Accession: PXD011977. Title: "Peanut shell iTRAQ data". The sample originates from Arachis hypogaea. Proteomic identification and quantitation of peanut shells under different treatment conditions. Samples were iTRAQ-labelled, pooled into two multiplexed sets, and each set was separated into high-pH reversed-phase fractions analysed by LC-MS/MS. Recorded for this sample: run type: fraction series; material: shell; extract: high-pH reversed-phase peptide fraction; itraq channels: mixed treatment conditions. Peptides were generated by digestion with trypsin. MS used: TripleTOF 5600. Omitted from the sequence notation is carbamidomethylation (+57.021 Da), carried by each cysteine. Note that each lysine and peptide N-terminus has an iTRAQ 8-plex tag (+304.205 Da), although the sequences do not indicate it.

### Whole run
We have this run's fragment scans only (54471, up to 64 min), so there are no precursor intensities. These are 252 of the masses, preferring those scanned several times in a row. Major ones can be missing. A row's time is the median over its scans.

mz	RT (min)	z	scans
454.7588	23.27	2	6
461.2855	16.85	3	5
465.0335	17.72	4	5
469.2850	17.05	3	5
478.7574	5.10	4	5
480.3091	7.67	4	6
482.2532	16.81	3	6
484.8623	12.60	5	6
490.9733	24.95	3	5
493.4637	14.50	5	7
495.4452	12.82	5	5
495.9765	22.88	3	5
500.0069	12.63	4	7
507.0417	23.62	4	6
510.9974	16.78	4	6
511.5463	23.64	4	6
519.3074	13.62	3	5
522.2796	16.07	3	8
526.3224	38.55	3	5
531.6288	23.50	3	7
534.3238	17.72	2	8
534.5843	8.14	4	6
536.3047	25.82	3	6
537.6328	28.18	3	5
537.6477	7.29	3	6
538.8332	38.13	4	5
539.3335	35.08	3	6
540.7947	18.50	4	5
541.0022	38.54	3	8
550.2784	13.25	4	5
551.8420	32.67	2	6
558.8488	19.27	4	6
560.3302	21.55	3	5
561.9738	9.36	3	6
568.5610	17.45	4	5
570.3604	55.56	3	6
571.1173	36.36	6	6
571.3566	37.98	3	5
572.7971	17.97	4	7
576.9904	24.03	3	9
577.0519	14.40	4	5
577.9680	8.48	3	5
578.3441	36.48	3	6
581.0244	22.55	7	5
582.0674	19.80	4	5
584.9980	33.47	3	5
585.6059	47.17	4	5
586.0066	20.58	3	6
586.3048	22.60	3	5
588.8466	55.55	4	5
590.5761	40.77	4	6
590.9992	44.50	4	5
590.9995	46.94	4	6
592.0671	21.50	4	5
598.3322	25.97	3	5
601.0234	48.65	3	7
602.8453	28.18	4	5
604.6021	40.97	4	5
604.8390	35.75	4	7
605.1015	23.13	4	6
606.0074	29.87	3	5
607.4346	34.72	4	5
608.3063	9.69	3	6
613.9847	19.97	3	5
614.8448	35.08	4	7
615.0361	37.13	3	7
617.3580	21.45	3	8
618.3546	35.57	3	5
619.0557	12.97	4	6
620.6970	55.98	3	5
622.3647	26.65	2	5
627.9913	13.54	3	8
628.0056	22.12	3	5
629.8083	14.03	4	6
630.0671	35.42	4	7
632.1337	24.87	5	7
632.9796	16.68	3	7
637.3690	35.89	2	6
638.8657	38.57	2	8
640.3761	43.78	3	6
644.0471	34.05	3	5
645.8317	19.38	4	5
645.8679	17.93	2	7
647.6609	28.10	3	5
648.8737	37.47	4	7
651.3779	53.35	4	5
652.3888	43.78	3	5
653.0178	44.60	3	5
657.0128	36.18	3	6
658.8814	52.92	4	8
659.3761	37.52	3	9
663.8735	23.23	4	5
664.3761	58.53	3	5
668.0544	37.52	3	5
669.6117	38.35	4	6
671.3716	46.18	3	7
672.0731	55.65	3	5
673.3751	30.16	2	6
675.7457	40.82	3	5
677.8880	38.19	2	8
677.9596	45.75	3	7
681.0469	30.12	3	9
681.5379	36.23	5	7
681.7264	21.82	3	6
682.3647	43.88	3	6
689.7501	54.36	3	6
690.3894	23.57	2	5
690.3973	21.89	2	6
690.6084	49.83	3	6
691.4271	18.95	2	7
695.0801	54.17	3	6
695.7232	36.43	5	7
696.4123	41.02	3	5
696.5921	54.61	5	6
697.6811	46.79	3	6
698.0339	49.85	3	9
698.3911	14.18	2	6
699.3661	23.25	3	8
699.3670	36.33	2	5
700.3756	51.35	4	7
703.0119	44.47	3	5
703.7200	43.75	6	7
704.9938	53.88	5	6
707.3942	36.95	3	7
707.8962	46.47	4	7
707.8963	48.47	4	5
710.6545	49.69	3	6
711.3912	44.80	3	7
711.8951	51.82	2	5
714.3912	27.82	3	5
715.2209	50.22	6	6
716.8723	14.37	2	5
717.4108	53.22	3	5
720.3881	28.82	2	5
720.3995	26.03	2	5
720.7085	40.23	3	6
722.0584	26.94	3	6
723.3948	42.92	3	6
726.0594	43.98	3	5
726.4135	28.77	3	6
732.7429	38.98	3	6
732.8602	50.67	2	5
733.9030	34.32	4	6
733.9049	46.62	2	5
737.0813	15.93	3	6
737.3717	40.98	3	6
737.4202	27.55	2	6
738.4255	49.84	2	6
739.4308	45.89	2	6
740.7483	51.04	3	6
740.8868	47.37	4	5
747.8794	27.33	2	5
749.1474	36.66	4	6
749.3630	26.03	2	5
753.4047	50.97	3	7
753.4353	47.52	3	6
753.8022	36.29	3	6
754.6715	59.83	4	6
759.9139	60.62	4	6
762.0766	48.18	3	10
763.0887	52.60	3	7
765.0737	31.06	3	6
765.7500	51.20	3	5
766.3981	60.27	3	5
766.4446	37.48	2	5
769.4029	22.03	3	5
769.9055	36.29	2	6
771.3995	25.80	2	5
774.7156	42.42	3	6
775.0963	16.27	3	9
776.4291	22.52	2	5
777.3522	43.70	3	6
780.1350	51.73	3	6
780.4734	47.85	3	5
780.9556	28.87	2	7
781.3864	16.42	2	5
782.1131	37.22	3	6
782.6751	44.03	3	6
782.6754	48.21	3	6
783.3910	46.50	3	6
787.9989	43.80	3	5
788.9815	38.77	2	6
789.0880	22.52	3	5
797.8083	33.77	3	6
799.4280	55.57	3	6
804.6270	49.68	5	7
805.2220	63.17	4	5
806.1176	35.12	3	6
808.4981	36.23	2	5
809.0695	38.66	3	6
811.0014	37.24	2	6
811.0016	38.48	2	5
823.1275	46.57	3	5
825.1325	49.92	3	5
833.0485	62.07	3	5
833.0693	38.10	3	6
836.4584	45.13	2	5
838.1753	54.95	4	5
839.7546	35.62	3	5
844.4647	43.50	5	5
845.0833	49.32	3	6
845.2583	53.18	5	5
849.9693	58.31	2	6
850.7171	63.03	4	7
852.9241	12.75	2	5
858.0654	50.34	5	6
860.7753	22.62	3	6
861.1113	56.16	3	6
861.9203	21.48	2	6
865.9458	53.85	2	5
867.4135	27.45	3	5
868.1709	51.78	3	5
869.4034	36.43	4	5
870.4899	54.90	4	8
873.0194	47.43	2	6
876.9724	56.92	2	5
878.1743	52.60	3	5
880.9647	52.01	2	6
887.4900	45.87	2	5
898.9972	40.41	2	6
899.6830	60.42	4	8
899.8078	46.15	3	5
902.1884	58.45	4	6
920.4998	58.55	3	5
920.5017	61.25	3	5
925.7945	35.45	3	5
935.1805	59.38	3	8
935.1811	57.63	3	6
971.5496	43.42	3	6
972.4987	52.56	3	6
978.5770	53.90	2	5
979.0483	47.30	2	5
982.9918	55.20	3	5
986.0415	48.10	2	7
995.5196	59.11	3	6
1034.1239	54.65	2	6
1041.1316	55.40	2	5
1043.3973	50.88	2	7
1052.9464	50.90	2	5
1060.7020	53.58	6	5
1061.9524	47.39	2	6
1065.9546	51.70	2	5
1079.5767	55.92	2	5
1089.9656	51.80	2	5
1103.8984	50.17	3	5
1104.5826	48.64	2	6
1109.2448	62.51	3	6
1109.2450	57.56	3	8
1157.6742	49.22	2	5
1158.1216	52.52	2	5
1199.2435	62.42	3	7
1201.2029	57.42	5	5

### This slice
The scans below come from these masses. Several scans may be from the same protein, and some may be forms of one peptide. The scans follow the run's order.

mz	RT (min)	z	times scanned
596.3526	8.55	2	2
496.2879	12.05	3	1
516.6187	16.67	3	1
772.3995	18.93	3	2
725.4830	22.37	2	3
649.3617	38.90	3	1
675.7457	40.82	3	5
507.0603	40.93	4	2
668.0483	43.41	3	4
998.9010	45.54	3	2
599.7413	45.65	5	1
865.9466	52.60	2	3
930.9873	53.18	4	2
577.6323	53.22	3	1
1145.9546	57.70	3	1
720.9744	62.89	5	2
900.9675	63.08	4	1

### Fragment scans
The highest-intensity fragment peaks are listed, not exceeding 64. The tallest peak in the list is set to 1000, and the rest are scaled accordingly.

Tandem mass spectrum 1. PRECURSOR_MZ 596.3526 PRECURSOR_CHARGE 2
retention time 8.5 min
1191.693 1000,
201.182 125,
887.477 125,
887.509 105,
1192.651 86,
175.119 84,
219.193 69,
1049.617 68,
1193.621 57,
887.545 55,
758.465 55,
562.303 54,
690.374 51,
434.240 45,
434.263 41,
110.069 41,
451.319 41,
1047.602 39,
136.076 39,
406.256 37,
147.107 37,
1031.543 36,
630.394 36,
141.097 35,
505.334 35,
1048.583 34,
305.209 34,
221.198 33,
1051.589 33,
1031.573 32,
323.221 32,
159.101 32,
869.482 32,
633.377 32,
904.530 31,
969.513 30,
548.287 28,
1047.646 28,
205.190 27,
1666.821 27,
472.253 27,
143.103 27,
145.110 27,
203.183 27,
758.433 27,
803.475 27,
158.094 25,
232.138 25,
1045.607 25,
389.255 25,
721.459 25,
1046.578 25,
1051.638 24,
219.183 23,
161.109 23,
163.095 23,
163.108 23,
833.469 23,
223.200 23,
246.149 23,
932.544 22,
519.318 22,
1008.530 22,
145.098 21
ID: EQQITIR
Probability correct: 95%
Protein: Heat shock 70 kDa protein, mitochondrial (Ahy_A10g050887, A0A445BAR6)
Interpreted peaks: 175.119 = y1+; 389.255 = y3+; 630.394 = y5+; 758.465 = y6+; 434.263 = b1+; 562.303 = b2+; 690.374 = b3+; 158.094 = y1-NH3+; 887.477 = b5-NH3+; 406.256 = a1+

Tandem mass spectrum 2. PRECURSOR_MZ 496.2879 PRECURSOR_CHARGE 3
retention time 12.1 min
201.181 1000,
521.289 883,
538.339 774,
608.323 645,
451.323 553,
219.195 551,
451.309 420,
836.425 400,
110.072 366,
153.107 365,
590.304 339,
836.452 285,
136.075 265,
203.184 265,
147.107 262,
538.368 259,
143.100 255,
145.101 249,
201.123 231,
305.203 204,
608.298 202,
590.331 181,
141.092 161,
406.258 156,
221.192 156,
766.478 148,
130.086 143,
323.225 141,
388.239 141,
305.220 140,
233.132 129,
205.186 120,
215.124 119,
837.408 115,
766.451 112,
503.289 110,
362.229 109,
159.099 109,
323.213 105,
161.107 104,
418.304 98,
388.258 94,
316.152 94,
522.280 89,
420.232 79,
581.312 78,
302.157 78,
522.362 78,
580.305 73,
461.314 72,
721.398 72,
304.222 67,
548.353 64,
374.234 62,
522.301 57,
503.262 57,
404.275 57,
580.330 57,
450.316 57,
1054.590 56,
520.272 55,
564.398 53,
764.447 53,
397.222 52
ID: TDSIDLSK
Probability correct: 99%
Protein: Heat shock 70 kDa protein, mitochondrial (Ahy_A10g050887, A0A445BAR6)
Interpreted peaks: 451.323 = y1+; 538.339 = y2+; 766.451 = y4+; 406.258 = b1+; 521.289 = b2+; 608.323 = b3+; 721.398 = b4+; 836.425 = b5+; 590.304 = b3-H2O+; 580.330 = a3+

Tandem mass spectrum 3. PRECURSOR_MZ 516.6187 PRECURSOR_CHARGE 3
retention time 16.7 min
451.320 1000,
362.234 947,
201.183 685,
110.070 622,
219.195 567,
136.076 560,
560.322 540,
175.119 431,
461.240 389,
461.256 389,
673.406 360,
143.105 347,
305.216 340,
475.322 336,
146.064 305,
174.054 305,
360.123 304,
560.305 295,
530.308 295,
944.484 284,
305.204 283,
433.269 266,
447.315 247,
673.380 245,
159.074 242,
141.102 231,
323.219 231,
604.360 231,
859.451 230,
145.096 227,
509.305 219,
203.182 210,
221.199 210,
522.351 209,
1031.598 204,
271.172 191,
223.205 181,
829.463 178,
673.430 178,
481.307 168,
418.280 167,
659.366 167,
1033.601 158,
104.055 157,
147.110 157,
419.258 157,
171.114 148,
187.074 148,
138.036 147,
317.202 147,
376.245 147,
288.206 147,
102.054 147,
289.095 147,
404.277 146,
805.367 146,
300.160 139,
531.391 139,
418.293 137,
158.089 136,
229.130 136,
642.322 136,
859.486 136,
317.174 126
ID: GLEN(deam)GLENAGLR
Probability correct: 90%
Protein: HECT-type E3 ubiquitin transferase (Ahy_B07g086471, A0A444Y9S2)
Interpreted peaks: 175.119 = y1+; 288.206 = y2+; 530.308 = y5+; 829.463 = y8+; 944.484 = y9+; 362.234 = b1+; 475.322 = b2+; 604.360 = b3+; 158.089 = y1-NH3+; 271.172 = y2-NH3+; 642.322 = y6-NH3+; 447.315 = a2+; 102.054 = imm(E); 305.216 = intact tag

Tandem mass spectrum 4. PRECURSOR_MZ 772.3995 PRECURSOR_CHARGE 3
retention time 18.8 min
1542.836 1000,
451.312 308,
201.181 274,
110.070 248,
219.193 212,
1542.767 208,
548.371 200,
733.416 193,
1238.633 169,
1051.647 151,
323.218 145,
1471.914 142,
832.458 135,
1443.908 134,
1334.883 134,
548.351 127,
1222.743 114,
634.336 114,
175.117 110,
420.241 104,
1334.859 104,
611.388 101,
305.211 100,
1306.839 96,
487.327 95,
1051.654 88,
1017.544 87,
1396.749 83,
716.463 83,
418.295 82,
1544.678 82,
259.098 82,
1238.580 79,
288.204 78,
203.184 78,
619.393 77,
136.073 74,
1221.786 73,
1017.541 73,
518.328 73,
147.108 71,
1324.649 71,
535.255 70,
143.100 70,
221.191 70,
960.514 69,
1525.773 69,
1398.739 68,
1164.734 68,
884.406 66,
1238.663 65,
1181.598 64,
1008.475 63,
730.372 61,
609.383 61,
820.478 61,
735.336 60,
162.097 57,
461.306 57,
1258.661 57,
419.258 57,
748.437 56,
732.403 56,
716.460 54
ID: N(deam)DVVVAGGMESMSNAPK
Probability correct: 98%
Protein: Acetoacetyl-coenzyme A thiolase (ACAT, A0A0R4UZT6)
Interpreted peaks: 451.312 = y1+; 548.371 = y2+; 619.393 = y3+; 820.478 = y5+; 420.241 = b1+; 535.255 = b2+; 634.336 = b3+; 733.416 = b4+; 832.458 = b5+; 960.514 = b7+; 1017.544 = b8+; 305.211 = intact tag

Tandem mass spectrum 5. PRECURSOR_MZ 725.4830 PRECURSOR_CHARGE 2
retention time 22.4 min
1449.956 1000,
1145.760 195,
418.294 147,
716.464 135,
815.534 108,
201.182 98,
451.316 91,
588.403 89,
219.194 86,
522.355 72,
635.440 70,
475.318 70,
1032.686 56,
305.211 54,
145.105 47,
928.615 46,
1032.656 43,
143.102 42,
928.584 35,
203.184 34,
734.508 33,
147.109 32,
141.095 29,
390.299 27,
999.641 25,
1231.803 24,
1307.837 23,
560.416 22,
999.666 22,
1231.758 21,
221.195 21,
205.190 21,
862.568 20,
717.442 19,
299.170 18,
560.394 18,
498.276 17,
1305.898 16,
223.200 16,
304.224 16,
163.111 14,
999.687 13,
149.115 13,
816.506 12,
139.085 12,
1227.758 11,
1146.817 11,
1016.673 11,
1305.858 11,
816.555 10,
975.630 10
ID: LGLQVIAK
Probability correct: 99%
Protein: Acetoacetyl-coenzyme A thiolase (ACAT, A0A0R4UZT6)
Interpreted peaks: 451.316 = y1+; 522.355 = y2+; 635.440 = y3+; 734.508 = y4+; 862.568 = y5+; 1032.686 = y7+; 418.294 = b1+; 475.318 = b2+; 588.403 = b3+; 716.464 = b4+; 815.534 = b5+; 928.615 = b6+; 999.641 = b7+; 390.299 = a1+; 560.416 = a3+; 1449.956 = p+; 299.170 = internal-GLQ; 305.211 = intact tag

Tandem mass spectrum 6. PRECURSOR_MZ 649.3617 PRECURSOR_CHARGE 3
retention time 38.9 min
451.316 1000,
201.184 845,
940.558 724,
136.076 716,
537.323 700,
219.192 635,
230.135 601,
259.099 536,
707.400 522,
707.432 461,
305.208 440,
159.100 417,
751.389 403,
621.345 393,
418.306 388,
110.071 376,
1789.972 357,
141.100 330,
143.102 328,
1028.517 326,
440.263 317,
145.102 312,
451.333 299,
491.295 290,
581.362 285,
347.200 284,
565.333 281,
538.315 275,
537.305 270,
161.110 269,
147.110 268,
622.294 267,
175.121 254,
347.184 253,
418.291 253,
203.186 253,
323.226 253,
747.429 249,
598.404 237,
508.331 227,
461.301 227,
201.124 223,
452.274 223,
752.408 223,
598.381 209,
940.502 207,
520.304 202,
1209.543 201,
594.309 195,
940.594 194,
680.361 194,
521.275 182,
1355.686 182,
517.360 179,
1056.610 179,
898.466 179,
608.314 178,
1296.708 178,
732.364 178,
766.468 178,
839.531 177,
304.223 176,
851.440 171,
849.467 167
ID: M(ox)LGEFELVGIPPAPR
Probability correct: 90%
Protein: Heat shock 70 kDa protein, mitochondrial (Ahy_A10g050887, A0A445BAR6)
Interpreted peaks: 175.121 = y1+; 440.263 = y4+; 537.323 = y5+; 707.432 = y7+; 565.333 = b2+; 751.389 = b4+; 898.466 = b5+

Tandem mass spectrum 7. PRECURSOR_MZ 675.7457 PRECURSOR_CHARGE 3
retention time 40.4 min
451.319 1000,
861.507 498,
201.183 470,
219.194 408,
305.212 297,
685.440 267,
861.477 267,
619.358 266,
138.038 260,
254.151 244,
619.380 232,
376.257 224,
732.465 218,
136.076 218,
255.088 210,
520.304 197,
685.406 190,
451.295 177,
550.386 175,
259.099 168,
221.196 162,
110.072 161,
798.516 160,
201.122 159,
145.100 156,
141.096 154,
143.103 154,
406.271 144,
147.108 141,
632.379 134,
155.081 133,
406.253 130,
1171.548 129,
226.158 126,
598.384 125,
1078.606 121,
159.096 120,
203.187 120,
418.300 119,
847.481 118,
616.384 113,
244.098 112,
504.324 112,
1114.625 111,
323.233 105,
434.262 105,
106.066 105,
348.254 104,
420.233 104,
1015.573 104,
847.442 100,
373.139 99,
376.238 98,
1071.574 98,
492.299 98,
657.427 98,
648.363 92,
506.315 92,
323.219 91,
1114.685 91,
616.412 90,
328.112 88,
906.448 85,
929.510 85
ID: SGAVLEPGVILSFK
Probability correct: 99%
Protein: Translation initiation factor eIF2B subunit epsilon (Ahy_B06g081136, A0A444YK54)
Interpreted peaks: 451.319 = y1+; 598.384 = y2+; 685.406 = y3+; 798.516 = y4+; 520.304 = b3+; 619.380 = b4+; 732.465 = b5+; 861.507 = b6+; 1015.573 = b8+; 1114.625 = b9+; 492.299 = a3+; 254.151 = internal-PGV; 305.212 = intact tag

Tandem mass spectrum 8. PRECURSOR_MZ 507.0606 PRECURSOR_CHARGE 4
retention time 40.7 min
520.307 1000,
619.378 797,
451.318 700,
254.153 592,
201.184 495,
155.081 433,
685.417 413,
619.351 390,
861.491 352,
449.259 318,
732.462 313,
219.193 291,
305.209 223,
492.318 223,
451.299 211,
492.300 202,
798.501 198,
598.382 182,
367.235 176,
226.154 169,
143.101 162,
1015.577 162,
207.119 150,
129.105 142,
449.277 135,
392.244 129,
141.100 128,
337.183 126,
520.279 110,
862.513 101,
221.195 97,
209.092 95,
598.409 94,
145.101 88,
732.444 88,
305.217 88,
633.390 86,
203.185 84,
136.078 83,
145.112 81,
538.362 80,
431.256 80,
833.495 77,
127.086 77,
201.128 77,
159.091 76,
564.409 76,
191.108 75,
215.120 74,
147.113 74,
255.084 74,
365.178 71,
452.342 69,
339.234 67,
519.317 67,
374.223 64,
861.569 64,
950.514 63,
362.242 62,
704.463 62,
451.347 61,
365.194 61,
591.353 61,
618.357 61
Same neutral mass as scan 7, in a different charge state and at about the same time. Recurring here: that scan's b4+, b5+, b6+, b8+, y1+, y2+, y3+ and y4+.
ID: SGAVLEPGVILSFK
Probability correct: 99%
Protein: Translation initiation factor eIF2B subunit epsilon (Ahy_B06g081136, A0A444YK54)
Interpreted peaks: 451.318 = y1+; 598.382 = y2+; 685.417 = y3+; 798.501 = y4+; 392.244 = b1+; 449.259 = b2+; 520.307 = b3+; 619.378 = b4+; 732.462 = b5+; 861.491 = b6+; 1015.577 = b8+; 431.256 = b2-H2O+; 492.300 = a3+; 704.463 = a5+; 127.086 = internal-PG-CO; 155.081 = internal-PG; 367.235 = internal-PGVI

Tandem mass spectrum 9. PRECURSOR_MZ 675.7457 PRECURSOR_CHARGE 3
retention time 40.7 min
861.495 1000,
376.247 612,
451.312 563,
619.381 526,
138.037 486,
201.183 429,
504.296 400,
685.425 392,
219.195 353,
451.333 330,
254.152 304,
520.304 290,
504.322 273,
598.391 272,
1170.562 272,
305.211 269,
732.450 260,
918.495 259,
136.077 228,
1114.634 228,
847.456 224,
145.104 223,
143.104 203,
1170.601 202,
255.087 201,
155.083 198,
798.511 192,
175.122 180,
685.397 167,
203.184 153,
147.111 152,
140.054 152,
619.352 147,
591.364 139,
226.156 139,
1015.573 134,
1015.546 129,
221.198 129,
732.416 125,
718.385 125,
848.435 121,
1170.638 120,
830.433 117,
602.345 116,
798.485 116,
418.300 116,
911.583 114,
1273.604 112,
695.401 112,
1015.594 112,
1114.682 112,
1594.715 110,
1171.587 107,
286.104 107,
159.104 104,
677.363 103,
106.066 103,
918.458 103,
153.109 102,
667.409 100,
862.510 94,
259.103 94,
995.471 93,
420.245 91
The same precursor as scan 7 and at about the same time. The peaks in common include that scan's b4+, b5+, b6+, b8+, b9+, y1+, y2+ and y4+.
ID: SGAVLEPGVILSFK
Probability correct: 99%
Protein: Translation initiation factor eIF2B subunit epsilon (Ahy_B06g081136, A0A444YK54)
Interpreted peaks: 451.312 = y1+; 598.391 = y2+; 685.425 = y3+; 798.511 = y4+; 911.583 = y5+; 520.304 = b3+; 619.381 = b4+; 732.450 = b5+; 861.495 = b6+; 1015.573 = b8+; 1114.634 = b9+; 667.409 = y3-H2O+; 254.152 = internal-PGV; 305.211 = intact tag

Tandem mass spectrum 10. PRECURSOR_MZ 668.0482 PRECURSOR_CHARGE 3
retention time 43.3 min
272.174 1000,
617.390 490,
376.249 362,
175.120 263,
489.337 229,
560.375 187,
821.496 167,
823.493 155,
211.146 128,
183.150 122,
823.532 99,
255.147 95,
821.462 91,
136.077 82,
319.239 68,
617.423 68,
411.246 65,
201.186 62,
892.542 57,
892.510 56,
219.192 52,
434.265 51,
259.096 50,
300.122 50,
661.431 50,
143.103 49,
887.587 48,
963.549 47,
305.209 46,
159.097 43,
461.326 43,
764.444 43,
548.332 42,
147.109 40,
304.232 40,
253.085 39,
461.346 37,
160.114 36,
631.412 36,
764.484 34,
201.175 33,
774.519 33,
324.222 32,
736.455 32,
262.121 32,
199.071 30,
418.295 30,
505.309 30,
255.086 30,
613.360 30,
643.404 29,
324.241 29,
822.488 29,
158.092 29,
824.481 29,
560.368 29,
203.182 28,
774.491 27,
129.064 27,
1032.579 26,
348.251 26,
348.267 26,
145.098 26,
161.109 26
ID: ALAGFGAASEPLLLDPR
Probability correct: 99%
Protein: HECT-type E3 ubiquitin transferase (Ahy_B07g086471, A0A444Y9S2)
Interpreted peaks: 175.120 = y1+; 272.174 = y2+; 613.360 = y5+; 823.493 = y7+; 376.249 = b1+; 489.337 = b2+; 560.368 = b3+; 617.390 = b4+; 821.496 = b6+; 892.510 = b7+; 963.549 = b8+; 158.092 = y1-NH3+; 255.147 = y2-NH3+; 1032.579 = b9-H2O+; 348.251 = a1+; 461.346 = a2+; 129.064 = internal-AG; 305.209 = intact tag

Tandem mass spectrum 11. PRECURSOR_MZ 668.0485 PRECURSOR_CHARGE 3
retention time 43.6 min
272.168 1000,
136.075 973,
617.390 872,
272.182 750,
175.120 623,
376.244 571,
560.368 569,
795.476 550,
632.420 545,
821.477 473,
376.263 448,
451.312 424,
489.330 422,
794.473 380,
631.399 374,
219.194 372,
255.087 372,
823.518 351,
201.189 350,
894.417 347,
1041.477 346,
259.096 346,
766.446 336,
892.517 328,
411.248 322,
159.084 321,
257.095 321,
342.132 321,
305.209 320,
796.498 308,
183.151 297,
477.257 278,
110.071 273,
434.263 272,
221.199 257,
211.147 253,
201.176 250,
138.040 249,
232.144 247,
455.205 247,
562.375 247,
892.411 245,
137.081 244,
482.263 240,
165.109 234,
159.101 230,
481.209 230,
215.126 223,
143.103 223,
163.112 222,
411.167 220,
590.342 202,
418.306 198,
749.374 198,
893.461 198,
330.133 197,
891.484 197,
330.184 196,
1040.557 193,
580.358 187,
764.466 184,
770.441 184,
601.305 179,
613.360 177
The same precursor as scan 10 and at about the same time. Shared peaks include that scan's b2+, b3+, b4+, b6+, b7+, y1+, y2+ and y5+.
ID: ALAGFGAASEPLLLDPR
Probability correct: 99%
Protein: HECT-type E3 ubiquitin transferase (Ahy_B07g086471, A0A444Y9S2)
Interpreted peaks: 175.120 = y1+; 272.168 = y2+; 613.360 = y5+; 823.518 = y7+; 376.244 = b1+; 489.330 = b2+; 560.368 = b3+; 617.390 = b4+; 764.466 = b5+; 821.477 = b6+; 892.517 = b7+; 482.263 = y4-H2O+; 305.209 = intact tag

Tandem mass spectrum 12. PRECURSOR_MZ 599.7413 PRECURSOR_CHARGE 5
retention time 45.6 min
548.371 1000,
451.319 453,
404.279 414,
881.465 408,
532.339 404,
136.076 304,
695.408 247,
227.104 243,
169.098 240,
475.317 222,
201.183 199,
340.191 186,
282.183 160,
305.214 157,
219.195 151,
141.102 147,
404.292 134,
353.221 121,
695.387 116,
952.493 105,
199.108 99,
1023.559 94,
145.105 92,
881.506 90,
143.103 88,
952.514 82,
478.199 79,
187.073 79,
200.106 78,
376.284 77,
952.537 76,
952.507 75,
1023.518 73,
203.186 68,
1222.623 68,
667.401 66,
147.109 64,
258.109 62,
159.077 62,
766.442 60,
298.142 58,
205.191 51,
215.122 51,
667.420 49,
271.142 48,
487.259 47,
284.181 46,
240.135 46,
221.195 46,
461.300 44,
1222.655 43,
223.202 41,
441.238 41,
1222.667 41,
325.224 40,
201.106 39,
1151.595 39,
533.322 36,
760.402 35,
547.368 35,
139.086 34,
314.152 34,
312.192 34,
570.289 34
ID: VAGYADAAQAPELFTTAPALAIPK
Probability correct: 99%
Protein: Acetoacetyl-coenzyme A thiolase (ACAT, A0A0R4UZT6)
Interpreted peaks: 451.319 = y1+; 548.371 = y2+; 404.279 = b1+; 475.317 = b2+; 532.339 = b3+; 695.408 = b4+; 766.442 = b5+; 881.465 = b6+; 952.507 = b7+; 1023.559 = b8+; 1151.595 = b9+; 1222.623 = b10+; 376.284 = a1+; 141.102 = internal-AP-CO; 159.077 = internal-AD-CO; 169.098 = internal-AP; 187.073 = internal-AD; 199.108 = internal-PE-CO; 227.104 = internal-PE; 240.135 = internal-APA; 258.109 = internal-ADA; 271.142 = internal-AAQ; 282.183 = internal-PAL; 298.142 = internal-APE; 353.221 = internal-APAL; 487.259 = internal-PELF; 136.076 = imm(Y); 305.214 = intact tag

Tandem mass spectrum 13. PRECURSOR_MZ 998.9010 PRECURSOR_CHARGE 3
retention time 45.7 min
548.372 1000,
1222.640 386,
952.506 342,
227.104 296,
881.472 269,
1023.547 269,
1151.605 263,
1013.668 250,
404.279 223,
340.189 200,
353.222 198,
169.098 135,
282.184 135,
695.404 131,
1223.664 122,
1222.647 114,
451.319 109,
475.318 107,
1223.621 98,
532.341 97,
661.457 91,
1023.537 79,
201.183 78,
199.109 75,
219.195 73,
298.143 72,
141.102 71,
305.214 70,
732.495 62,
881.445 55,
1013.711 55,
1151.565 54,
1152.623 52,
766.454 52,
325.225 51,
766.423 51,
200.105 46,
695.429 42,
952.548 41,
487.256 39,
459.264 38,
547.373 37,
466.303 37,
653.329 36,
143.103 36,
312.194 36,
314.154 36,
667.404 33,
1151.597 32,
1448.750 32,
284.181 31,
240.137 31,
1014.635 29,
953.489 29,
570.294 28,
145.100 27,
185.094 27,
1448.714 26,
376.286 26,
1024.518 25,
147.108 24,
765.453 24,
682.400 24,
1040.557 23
Same neutral mass as scan 12, in a different charge state and at about the same time. Recurring here: that scan's b4+, b6+, b7+, b8+, b9+, b10+, y1+ and y2+.
ID: VAGYADAAQAPELFTTAPALAIPK
Probability correct: 99%
Protein: Acetoacetyl-coenzyme A thiolase (ACAT, A0A0R4UZT6)
Interpreted peaks: 451.319 = y1+; 548.372 = y2+; 661.457 = y3+; 732.495 = y4+; 1013.668 = y7+; 404.279 = b1+; 475.318 = b2+; 532.341 = b3+; 695.404 = b4+; 881.472 = b6+; 952.506 = b7+; 1023.537 = b8+; 1151.597 = b9+; 1222.640 = b10+; 1223.664 = y21-NH3++; 376.286 = a1+; 141.102 = internal-AP-CO; 169.098 = internal-AP; 199.109 = internal-PE-CO; 200.105 = internal-AQ; 227.104 = internal-PE; 240.137 = internal-APA; 282.184 = internal-PAL; 340.189 = internal-PEL; 353.222 = internal-APAL; 466.303 = internal-PALAI; 487.256 = internal-PELF; 305.214 = intact tag

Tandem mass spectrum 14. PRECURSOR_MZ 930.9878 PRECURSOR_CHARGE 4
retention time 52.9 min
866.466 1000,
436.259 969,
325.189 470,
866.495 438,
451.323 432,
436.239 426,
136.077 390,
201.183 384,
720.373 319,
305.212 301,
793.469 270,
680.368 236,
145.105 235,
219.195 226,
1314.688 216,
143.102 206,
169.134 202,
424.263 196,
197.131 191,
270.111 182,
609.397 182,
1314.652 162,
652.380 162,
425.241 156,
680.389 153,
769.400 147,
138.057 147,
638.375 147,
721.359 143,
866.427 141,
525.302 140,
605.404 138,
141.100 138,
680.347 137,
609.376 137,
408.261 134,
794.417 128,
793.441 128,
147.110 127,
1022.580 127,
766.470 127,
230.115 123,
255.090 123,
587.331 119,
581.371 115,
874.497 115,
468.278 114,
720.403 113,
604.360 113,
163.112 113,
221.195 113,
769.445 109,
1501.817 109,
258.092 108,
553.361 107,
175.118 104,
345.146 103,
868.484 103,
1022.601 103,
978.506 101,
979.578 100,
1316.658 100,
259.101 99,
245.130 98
ID: MPFITQYEPVQVTLQTDMVTDIPCGTK
Probability correct: 90%
Protein: Band 7 domain-containing protein (Ahy_A03g010829, A0A445DNM7)
Interpreted peaks: 451.323 = y1+; 609.397 = y3+; 979.578 = y6+; 436.259 = b1+; 680.389 = b3+; 793.469 = b4+; 1022.580 = b6+; 1314.688 = b8+; 408.261 = a1+; 325.189 = internal-PVQ; 345.146 = internal-QTD; 424.263 = internal-PVQV; 587.331 = internal-PFITQ; 136.077 = imm(Y)

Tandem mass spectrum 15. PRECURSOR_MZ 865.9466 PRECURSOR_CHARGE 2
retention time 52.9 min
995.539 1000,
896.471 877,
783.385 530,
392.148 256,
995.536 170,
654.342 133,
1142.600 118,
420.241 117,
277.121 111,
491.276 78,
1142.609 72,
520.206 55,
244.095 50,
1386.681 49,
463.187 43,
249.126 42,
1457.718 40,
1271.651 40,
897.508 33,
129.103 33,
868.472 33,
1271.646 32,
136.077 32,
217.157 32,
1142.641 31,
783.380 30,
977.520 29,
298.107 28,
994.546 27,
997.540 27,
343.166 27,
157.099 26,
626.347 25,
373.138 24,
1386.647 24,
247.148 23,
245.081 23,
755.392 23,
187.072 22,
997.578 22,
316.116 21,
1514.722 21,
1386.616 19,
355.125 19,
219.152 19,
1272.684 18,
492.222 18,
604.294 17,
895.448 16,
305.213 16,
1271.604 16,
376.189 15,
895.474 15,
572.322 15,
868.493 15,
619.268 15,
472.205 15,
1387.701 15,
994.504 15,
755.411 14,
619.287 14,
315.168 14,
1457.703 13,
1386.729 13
ID: DAYELVFEDAGVV
Probability correct: 99%
Protein: Uncharacterized protein (Ahy_A05g023774, A0A445D4G8)
Interpreted peaks: 217.157 = y2+; 420.241 = b1+; 491.276 = b2+; 654.342 = b3+; 783.385 = b4+; 896.471 = b5+; 995.536 = b6+; 1142.600 = b7+; 1271.646 = b8+; 1386.681 = b9+; 1457.703 = b10+; 1514.722 = b11+; 977.520 = b6-H2O+; 626.347 = a3+; 755.392 = a4+; 868.472 = a5+; 129.103 = internal-GV-CO; 157.099 = internal-GV; 187.072 = internal-DA; 244.095 = internal-DAG; 249.126 = internal-FE-CO; 277.121 = internal-FE; 316.116 = internal-EDA; 373.138 = internal-EDAG; 376.189 = internal-VFE; 392.148 = internal-FED; 136.077 = imm(Y); 305.213 = intact tag

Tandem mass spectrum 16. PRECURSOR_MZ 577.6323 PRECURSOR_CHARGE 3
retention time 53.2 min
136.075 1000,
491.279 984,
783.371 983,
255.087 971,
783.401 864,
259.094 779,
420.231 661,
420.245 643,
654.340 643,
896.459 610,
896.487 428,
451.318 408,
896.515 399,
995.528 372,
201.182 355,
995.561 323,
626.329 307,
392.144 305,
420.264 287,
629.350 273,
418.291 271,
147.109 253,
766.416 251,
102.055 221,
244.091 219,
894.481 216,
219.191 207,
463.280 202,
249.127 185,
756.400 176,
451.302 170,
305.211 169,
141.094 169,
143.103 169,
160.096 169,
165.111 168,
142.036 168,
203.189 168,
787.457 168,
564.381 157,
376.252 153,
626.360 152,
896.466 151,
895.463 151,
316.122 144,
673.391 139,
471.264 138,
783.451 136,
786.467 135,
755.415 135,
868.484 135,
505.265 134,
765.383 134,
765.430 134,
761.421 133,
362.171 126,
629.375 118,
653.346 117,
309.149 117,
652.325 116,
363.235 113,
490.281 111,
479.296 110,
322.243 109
The same neutral mass as scan 15, in a different charge state and at about the same time. Recurring here: scan 15's b1+, b2+, b3+, b4+, b5+ and b6+.
ID: DAYELVFEDAGVV
Probability correct: 99%
Protein: Uncharacterized protein (Ahy_A05g023774, A0A445D4G8)
Interpreted peaks: 420.245 = b1+; 491.279 = b2+; 654.340 = b3+; 783.371 = b4+; 896.466 = b5+; 995.528 = b6+; 765.383 = b4-H2O+; 463.280 = a2+; 244.091 = internal-DAG; 392.144 = internal-FED; 505.265 = internal-YELV; 102.055 = imm(E); 136.075 = imm(Y); 305.211 = intact tag

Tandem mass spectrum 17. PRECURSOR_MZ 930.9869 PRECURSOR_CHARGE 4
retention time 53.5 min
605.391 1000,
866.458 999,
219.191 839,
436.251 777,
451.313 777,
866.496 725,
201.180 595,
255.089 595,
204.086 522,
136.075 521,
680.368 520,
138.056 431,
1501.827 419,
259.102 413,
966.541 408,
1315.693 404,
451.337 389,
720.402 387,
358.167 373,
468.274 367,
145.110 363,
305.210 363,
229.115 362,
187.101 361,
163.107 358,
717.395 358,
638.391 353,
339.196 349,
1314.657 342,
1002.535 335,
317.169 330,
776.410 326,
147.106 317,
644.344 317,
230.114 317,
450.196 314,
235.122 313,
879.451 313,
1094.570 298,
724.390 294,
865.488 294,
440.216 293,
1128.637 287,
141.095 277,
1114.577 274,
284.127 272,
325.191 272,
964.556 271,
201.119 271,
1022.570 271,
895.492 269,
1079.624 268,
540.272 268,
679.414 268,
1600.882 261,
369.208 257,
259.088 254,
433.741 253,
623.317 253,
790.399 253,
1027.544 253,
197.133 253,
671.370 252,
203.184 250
The same precursor as scan 14. Shared peaks include scan 14's b1+, b6+ and y1+.
ID: MPFITQYEPVQVTLQTDMVTDIPCGTK
Probability correct: 90%
Protein: Band 7 domain-containing protein (Ahy_A03g010829, A0A445DNM7)
Interpreted peaks: 451.313 = y1+; 866.458 = y5+; 433.741 = y5++; 1094.570 = y7+; 436.251 = b1+; 680.368 = b3+; 1022.570 = b6+; 1314.657 = b8+; 136.075 = imm(Y); 305.210 = intact tag

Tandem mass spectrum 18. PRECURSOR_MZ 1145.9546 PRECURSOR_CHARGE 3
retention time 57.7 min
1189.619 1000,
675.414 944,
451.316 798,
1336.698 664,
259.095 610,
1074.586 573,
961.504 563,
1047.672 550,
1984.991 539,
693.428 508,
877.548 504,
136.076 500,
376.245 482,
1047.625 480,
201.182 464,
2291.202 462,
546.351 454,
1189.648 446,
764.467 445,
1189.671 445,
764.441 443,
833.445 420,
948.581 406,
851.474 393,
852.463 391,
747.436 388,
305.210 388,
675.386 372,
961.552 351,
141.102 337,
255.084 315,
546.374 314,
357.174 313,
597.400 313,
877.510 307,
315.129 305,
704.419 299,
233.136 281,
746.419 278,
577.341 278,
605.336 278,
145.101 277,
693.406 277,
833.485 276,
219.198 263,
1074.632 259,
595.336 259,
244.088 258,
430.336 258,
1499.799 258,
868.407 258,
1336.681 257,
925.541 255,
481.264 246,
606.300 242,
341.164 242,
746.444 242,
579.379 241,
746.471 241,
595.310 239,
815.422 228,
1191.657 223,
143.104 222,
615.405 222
ID: AGLEASQIDFYEINEAFSVVALANQK
Probability correct: 99%
Protein: Acetoacetyl-coenzyme A thiolase (ACAT, A0A0R4UZT6)
Interpreted peaks: 451.316 = y1+; 579.379 = y2+; 693.428 = y3+; 764.467 = y4+; 877.548 = y5+; 948.581 = y6+; 376.245 = b1+; 546.351 = b3+; 675.386 = b4+; 746.444 = b5+; 1189.648 = b9+; 1336.698 = b10+; 1984.991 = b15+; 675.414 = y3-H2O+; 747.436 = y4-NH3+; 315.129 = internal-NEA; 136.076 = imm(Y)

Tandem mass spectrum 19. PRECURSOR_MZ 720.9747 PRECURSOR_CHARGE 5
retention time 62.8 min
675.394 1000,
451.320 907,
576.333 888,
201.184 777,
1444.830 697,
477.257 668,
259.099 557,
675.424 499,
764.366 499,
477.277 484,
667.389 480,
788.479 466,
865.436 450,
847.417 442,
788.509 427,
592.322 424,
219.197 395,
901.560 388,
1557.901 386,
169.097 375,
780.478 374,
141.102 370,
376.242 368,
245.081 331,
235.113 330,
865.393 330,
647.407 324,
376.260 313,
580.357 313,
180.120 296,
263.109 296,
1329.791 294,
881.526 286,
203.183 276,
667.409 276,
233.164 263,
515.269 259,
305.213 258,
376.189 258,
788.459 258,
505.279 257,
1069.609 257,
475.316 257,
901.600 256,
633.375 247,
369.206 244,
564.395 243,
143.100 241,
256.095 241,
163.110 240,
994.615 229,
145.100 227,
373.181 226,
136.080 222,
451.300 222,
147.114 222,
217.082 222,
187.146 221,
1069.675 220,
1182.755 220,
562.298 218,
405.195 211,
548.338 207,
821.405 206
ID: ATN(deam)GDTFLGGEDFDNALLDFLVSEFKR
Probability correct: 60%
Protein: Heat shock 70 kDa protein, mitochondrial (Ahy_A10g050887, A0A445BAR6), if the peptide is right
Interpreted peaks: 1329.791 = y8+; 1444.830 = y9+; 1557.901 = y10+; 592.322 = b3+; 764.366 = b5+; 865.436 = b6+; 477.277 = y5-NH3++; 847.417 = b6-H2O+; 305.213 = intact tag

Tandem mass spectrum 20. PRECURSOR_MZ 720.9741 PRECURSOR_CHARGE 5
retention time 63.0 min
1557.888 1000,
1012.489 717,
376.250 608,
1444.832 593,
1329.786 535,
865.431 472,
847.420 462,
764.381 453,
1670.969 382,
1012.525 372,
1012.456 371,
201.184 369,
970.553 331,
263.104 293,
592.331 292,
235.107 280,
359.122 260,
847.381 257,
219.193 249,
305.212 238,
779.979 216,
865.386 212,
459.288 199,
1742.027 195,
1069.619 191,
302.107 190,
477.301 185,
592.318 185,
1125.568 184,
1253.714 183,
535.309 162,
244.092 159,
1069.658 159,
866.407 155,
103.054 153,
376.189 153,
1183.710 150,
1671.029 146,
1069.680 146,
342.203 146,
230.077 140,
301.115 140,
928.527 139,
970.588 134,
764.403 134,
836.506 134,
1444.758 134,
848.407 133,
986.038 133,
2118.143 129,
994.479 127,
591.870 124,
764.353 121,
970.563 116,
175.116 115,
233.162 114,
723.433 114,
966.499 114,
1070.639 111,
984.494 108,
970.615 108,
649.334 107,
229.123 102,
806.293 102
ID: ATN(deam)GDTFLGGEDFDNALLDFLVSEFKR
Probability correct: 98%
Protein: Heat shock 70 kDa protein, mitochondrial (Ahy_A10g050887, A0A445BAR6)
Interpreted peaks: 175.116 = y1+; 970.563 = y5+; 1069.619 = y6+; 535.309 = y6++; 591.870 = y7++; 1329.786 = y8+; 1444.832 = y9+; 1557.888 = y10+; 1670.969 = y11+; 1742.027 = y12+; 928.527 = y13++; 986.038 = y14++; 2118.143 = y15+; 376.250 = b1+; 477.301 = b2+; 592.331 = b3+; 649.334 = b4+; 764.381 = b5+; 865.431 = b6+; 1012.489 = b7+; 1125.568 = b8+; 459.288 = b2-H2O+; 847.420 = b6-H2O+; 848.407 = b6-NH3+; 994.479 = b7-H2O+; 984.494 = a7+; 230.077 = internal-DN; 235.107 = internal-DF-CO; 244.092 = internal-GGE; 263.104 = internal-DF; 301.115 = internal-DNA; 342.203 = internal-LLD; 359.122 = internal-GGED; 376.189 = internal-LDF; 305.212 = intact tag

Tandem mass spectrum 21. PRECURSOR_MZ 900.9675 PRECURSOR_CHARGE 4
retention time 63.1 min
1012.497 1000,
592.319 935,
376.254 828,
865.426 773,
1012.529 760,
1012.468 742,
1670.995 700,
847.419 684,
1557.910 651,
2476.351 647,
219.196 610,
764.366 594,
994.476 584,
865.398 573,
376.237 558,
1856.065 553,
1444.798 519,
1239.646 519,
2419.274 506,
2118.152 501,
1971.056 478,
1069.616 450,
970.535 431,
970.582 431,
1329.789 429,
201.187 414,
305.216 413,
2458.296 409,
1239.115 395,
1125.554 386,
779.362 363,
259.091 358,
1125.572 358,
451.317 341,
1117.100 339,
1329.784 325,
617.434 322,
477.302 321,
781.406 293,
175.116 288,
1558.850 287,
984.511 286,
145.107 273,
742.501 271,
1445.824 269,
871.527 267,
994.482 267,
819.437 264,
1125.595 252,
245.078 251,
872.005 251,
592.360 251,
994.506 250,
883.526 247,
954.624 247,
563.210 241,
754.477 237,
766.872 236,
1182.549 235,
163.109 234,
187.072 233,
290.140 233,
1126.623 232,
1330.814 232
Same neutral mass as scan 20, in a different charge state and at about the same time. Recurring here: that scan's b7+, b8+, y1+, y6+, y8+, y10+, y11+ and y15+.
ID: ATN(deam)GDTFLGGEDFDNALLDFLVSEFKR
Probability correct: 98%
Protein: Heat shock 70 kDa protein, mitochondrial (Ahy_A10g050887, A0A445BAR6)
Interpreted peaks: 175.116 = y1+; 754.477 = y3+; 883.526 = y4+; 1069.616 = y6+; 1329.784 = y8+; 1444.798 = y9+; 1557.910 = y10+; 1670.995 = y11+; 871.527 = y12++; 1856.065 = y13+; 1971.056 = y14+; 2118.152 = y15+; 1117.100 = y16++; 2419.274 = y18+; 376.254 = b1+; 477.302 = b2+; 592.319 = b3+; 764.366 = b5+; 865.426 = b6+; 1012.497 = b7+; 1125.572 = b8+; 2458.296 = y19-H2O+; 847.419 = b6-H2O+; 994.476 = b7-H2O+; 187.072 = internal-GE; 245.078 = internal-ED

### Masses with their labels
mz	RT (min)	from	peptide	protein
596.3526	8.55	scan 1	EQQITIR	Heat shock 70 kDa protein, mitochondrial (A0A445BAR6)
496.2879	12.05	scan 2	TDSIDLSK	Heat shock 70 kDa protein, mitochondrial (A0A445BAR6)
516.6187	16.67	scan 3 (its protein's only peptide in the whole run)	GLEN(deam)GLENAGLR	HECT-type E3 ubiquitin transferase (A0A444Y9S2) (rests on one peptide)
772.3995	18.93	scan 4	N(deam)DVVVAGGMESMSNAPK	ACAT
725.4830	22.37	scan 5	LGLQVIAK	ACAT
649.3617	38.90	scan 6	M(ox)LGEFELVGIPPAPR	Heat shock 70 kDa protein, mitochondrial (A0A445BAR6)
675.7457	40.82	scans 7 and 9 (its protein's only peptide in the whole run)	SGAVLEPGVILSFK	Translation initiation factor eIF2B subunit epsilon (A0A444YK54) (rests on one peptide)
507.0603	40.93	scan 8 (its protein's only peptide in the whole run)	SGAVLEPGVILSFK	Translation initiation factor eIF2B subunit epsilon (A0A444YK54) (rests on one peptide)
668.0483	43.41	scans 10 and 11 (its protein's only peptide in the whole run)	ALAGFGAASEPLLLDPR	HECT-type E3 ubiquitin transferase (A0A444Y9S2) (rests on one peptide)
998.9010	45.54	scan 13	VAGYADAAQAPELFTTAPALAIPK	ACAT
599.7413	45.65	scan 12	VAGYADAAQAPELFTTAPALAIPK	ACAT
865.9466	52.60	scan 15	DAYELVFEDAGVV	Uncharacterized protein (A0A445D4G8)
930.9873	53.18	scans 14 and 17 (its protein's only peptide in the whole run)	MPFITQYEPVQVTLQTDMVTDIPCGTK	Band 7 domain-containing protein (A0A445DNM7) (rests on one peptide)
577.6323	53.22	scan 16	DAYELVFEDAGVV	Uncharacterized protein (A0A445D4G8)
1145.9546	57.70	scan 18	AGLEASQIDFYEINEAFSVVALANQK	ACAT
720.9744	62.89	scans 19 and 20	ATN(deam)GDTFLGGEDFDNALLDFLVSEFKR	Heat shock 70 kDa protein, mitochondrial (A0A445BAR6)
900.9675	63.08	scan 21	ATN(deam)GDTFLGGEDFDNALLDFLVSEFKR	Heat shock 70 kDa protein, mitochondrial (A0A445BAR6)

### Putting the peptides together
- Scans 1, 2, 6, 20 and 21: 4 peptides of Heat shock 70 kDa protein, mitochondrial (Ahy_A10g050887, A0A445BAR6). These scans cover residues 260-294, 493-507 and 536-542 of its 1949 residues. Scan 19 may belong here too.
- Scans 3, 10 and 11: 2 peptides of HECT-type E3 ubiquitin transferase (Ahy_B07g086471, A0A444Y9S2). These scans cover residues 850-866 and 2142-2153 of its 3661 residues.
- Scans 4, 5, 12, 13 and 18: 4 peptides of Acetoacetyl-coenzyme A thiolase (ACAT, A0A0R4UZT6). These scans cover residues 117-133, 279-310 and 315-340 of its 404 residues.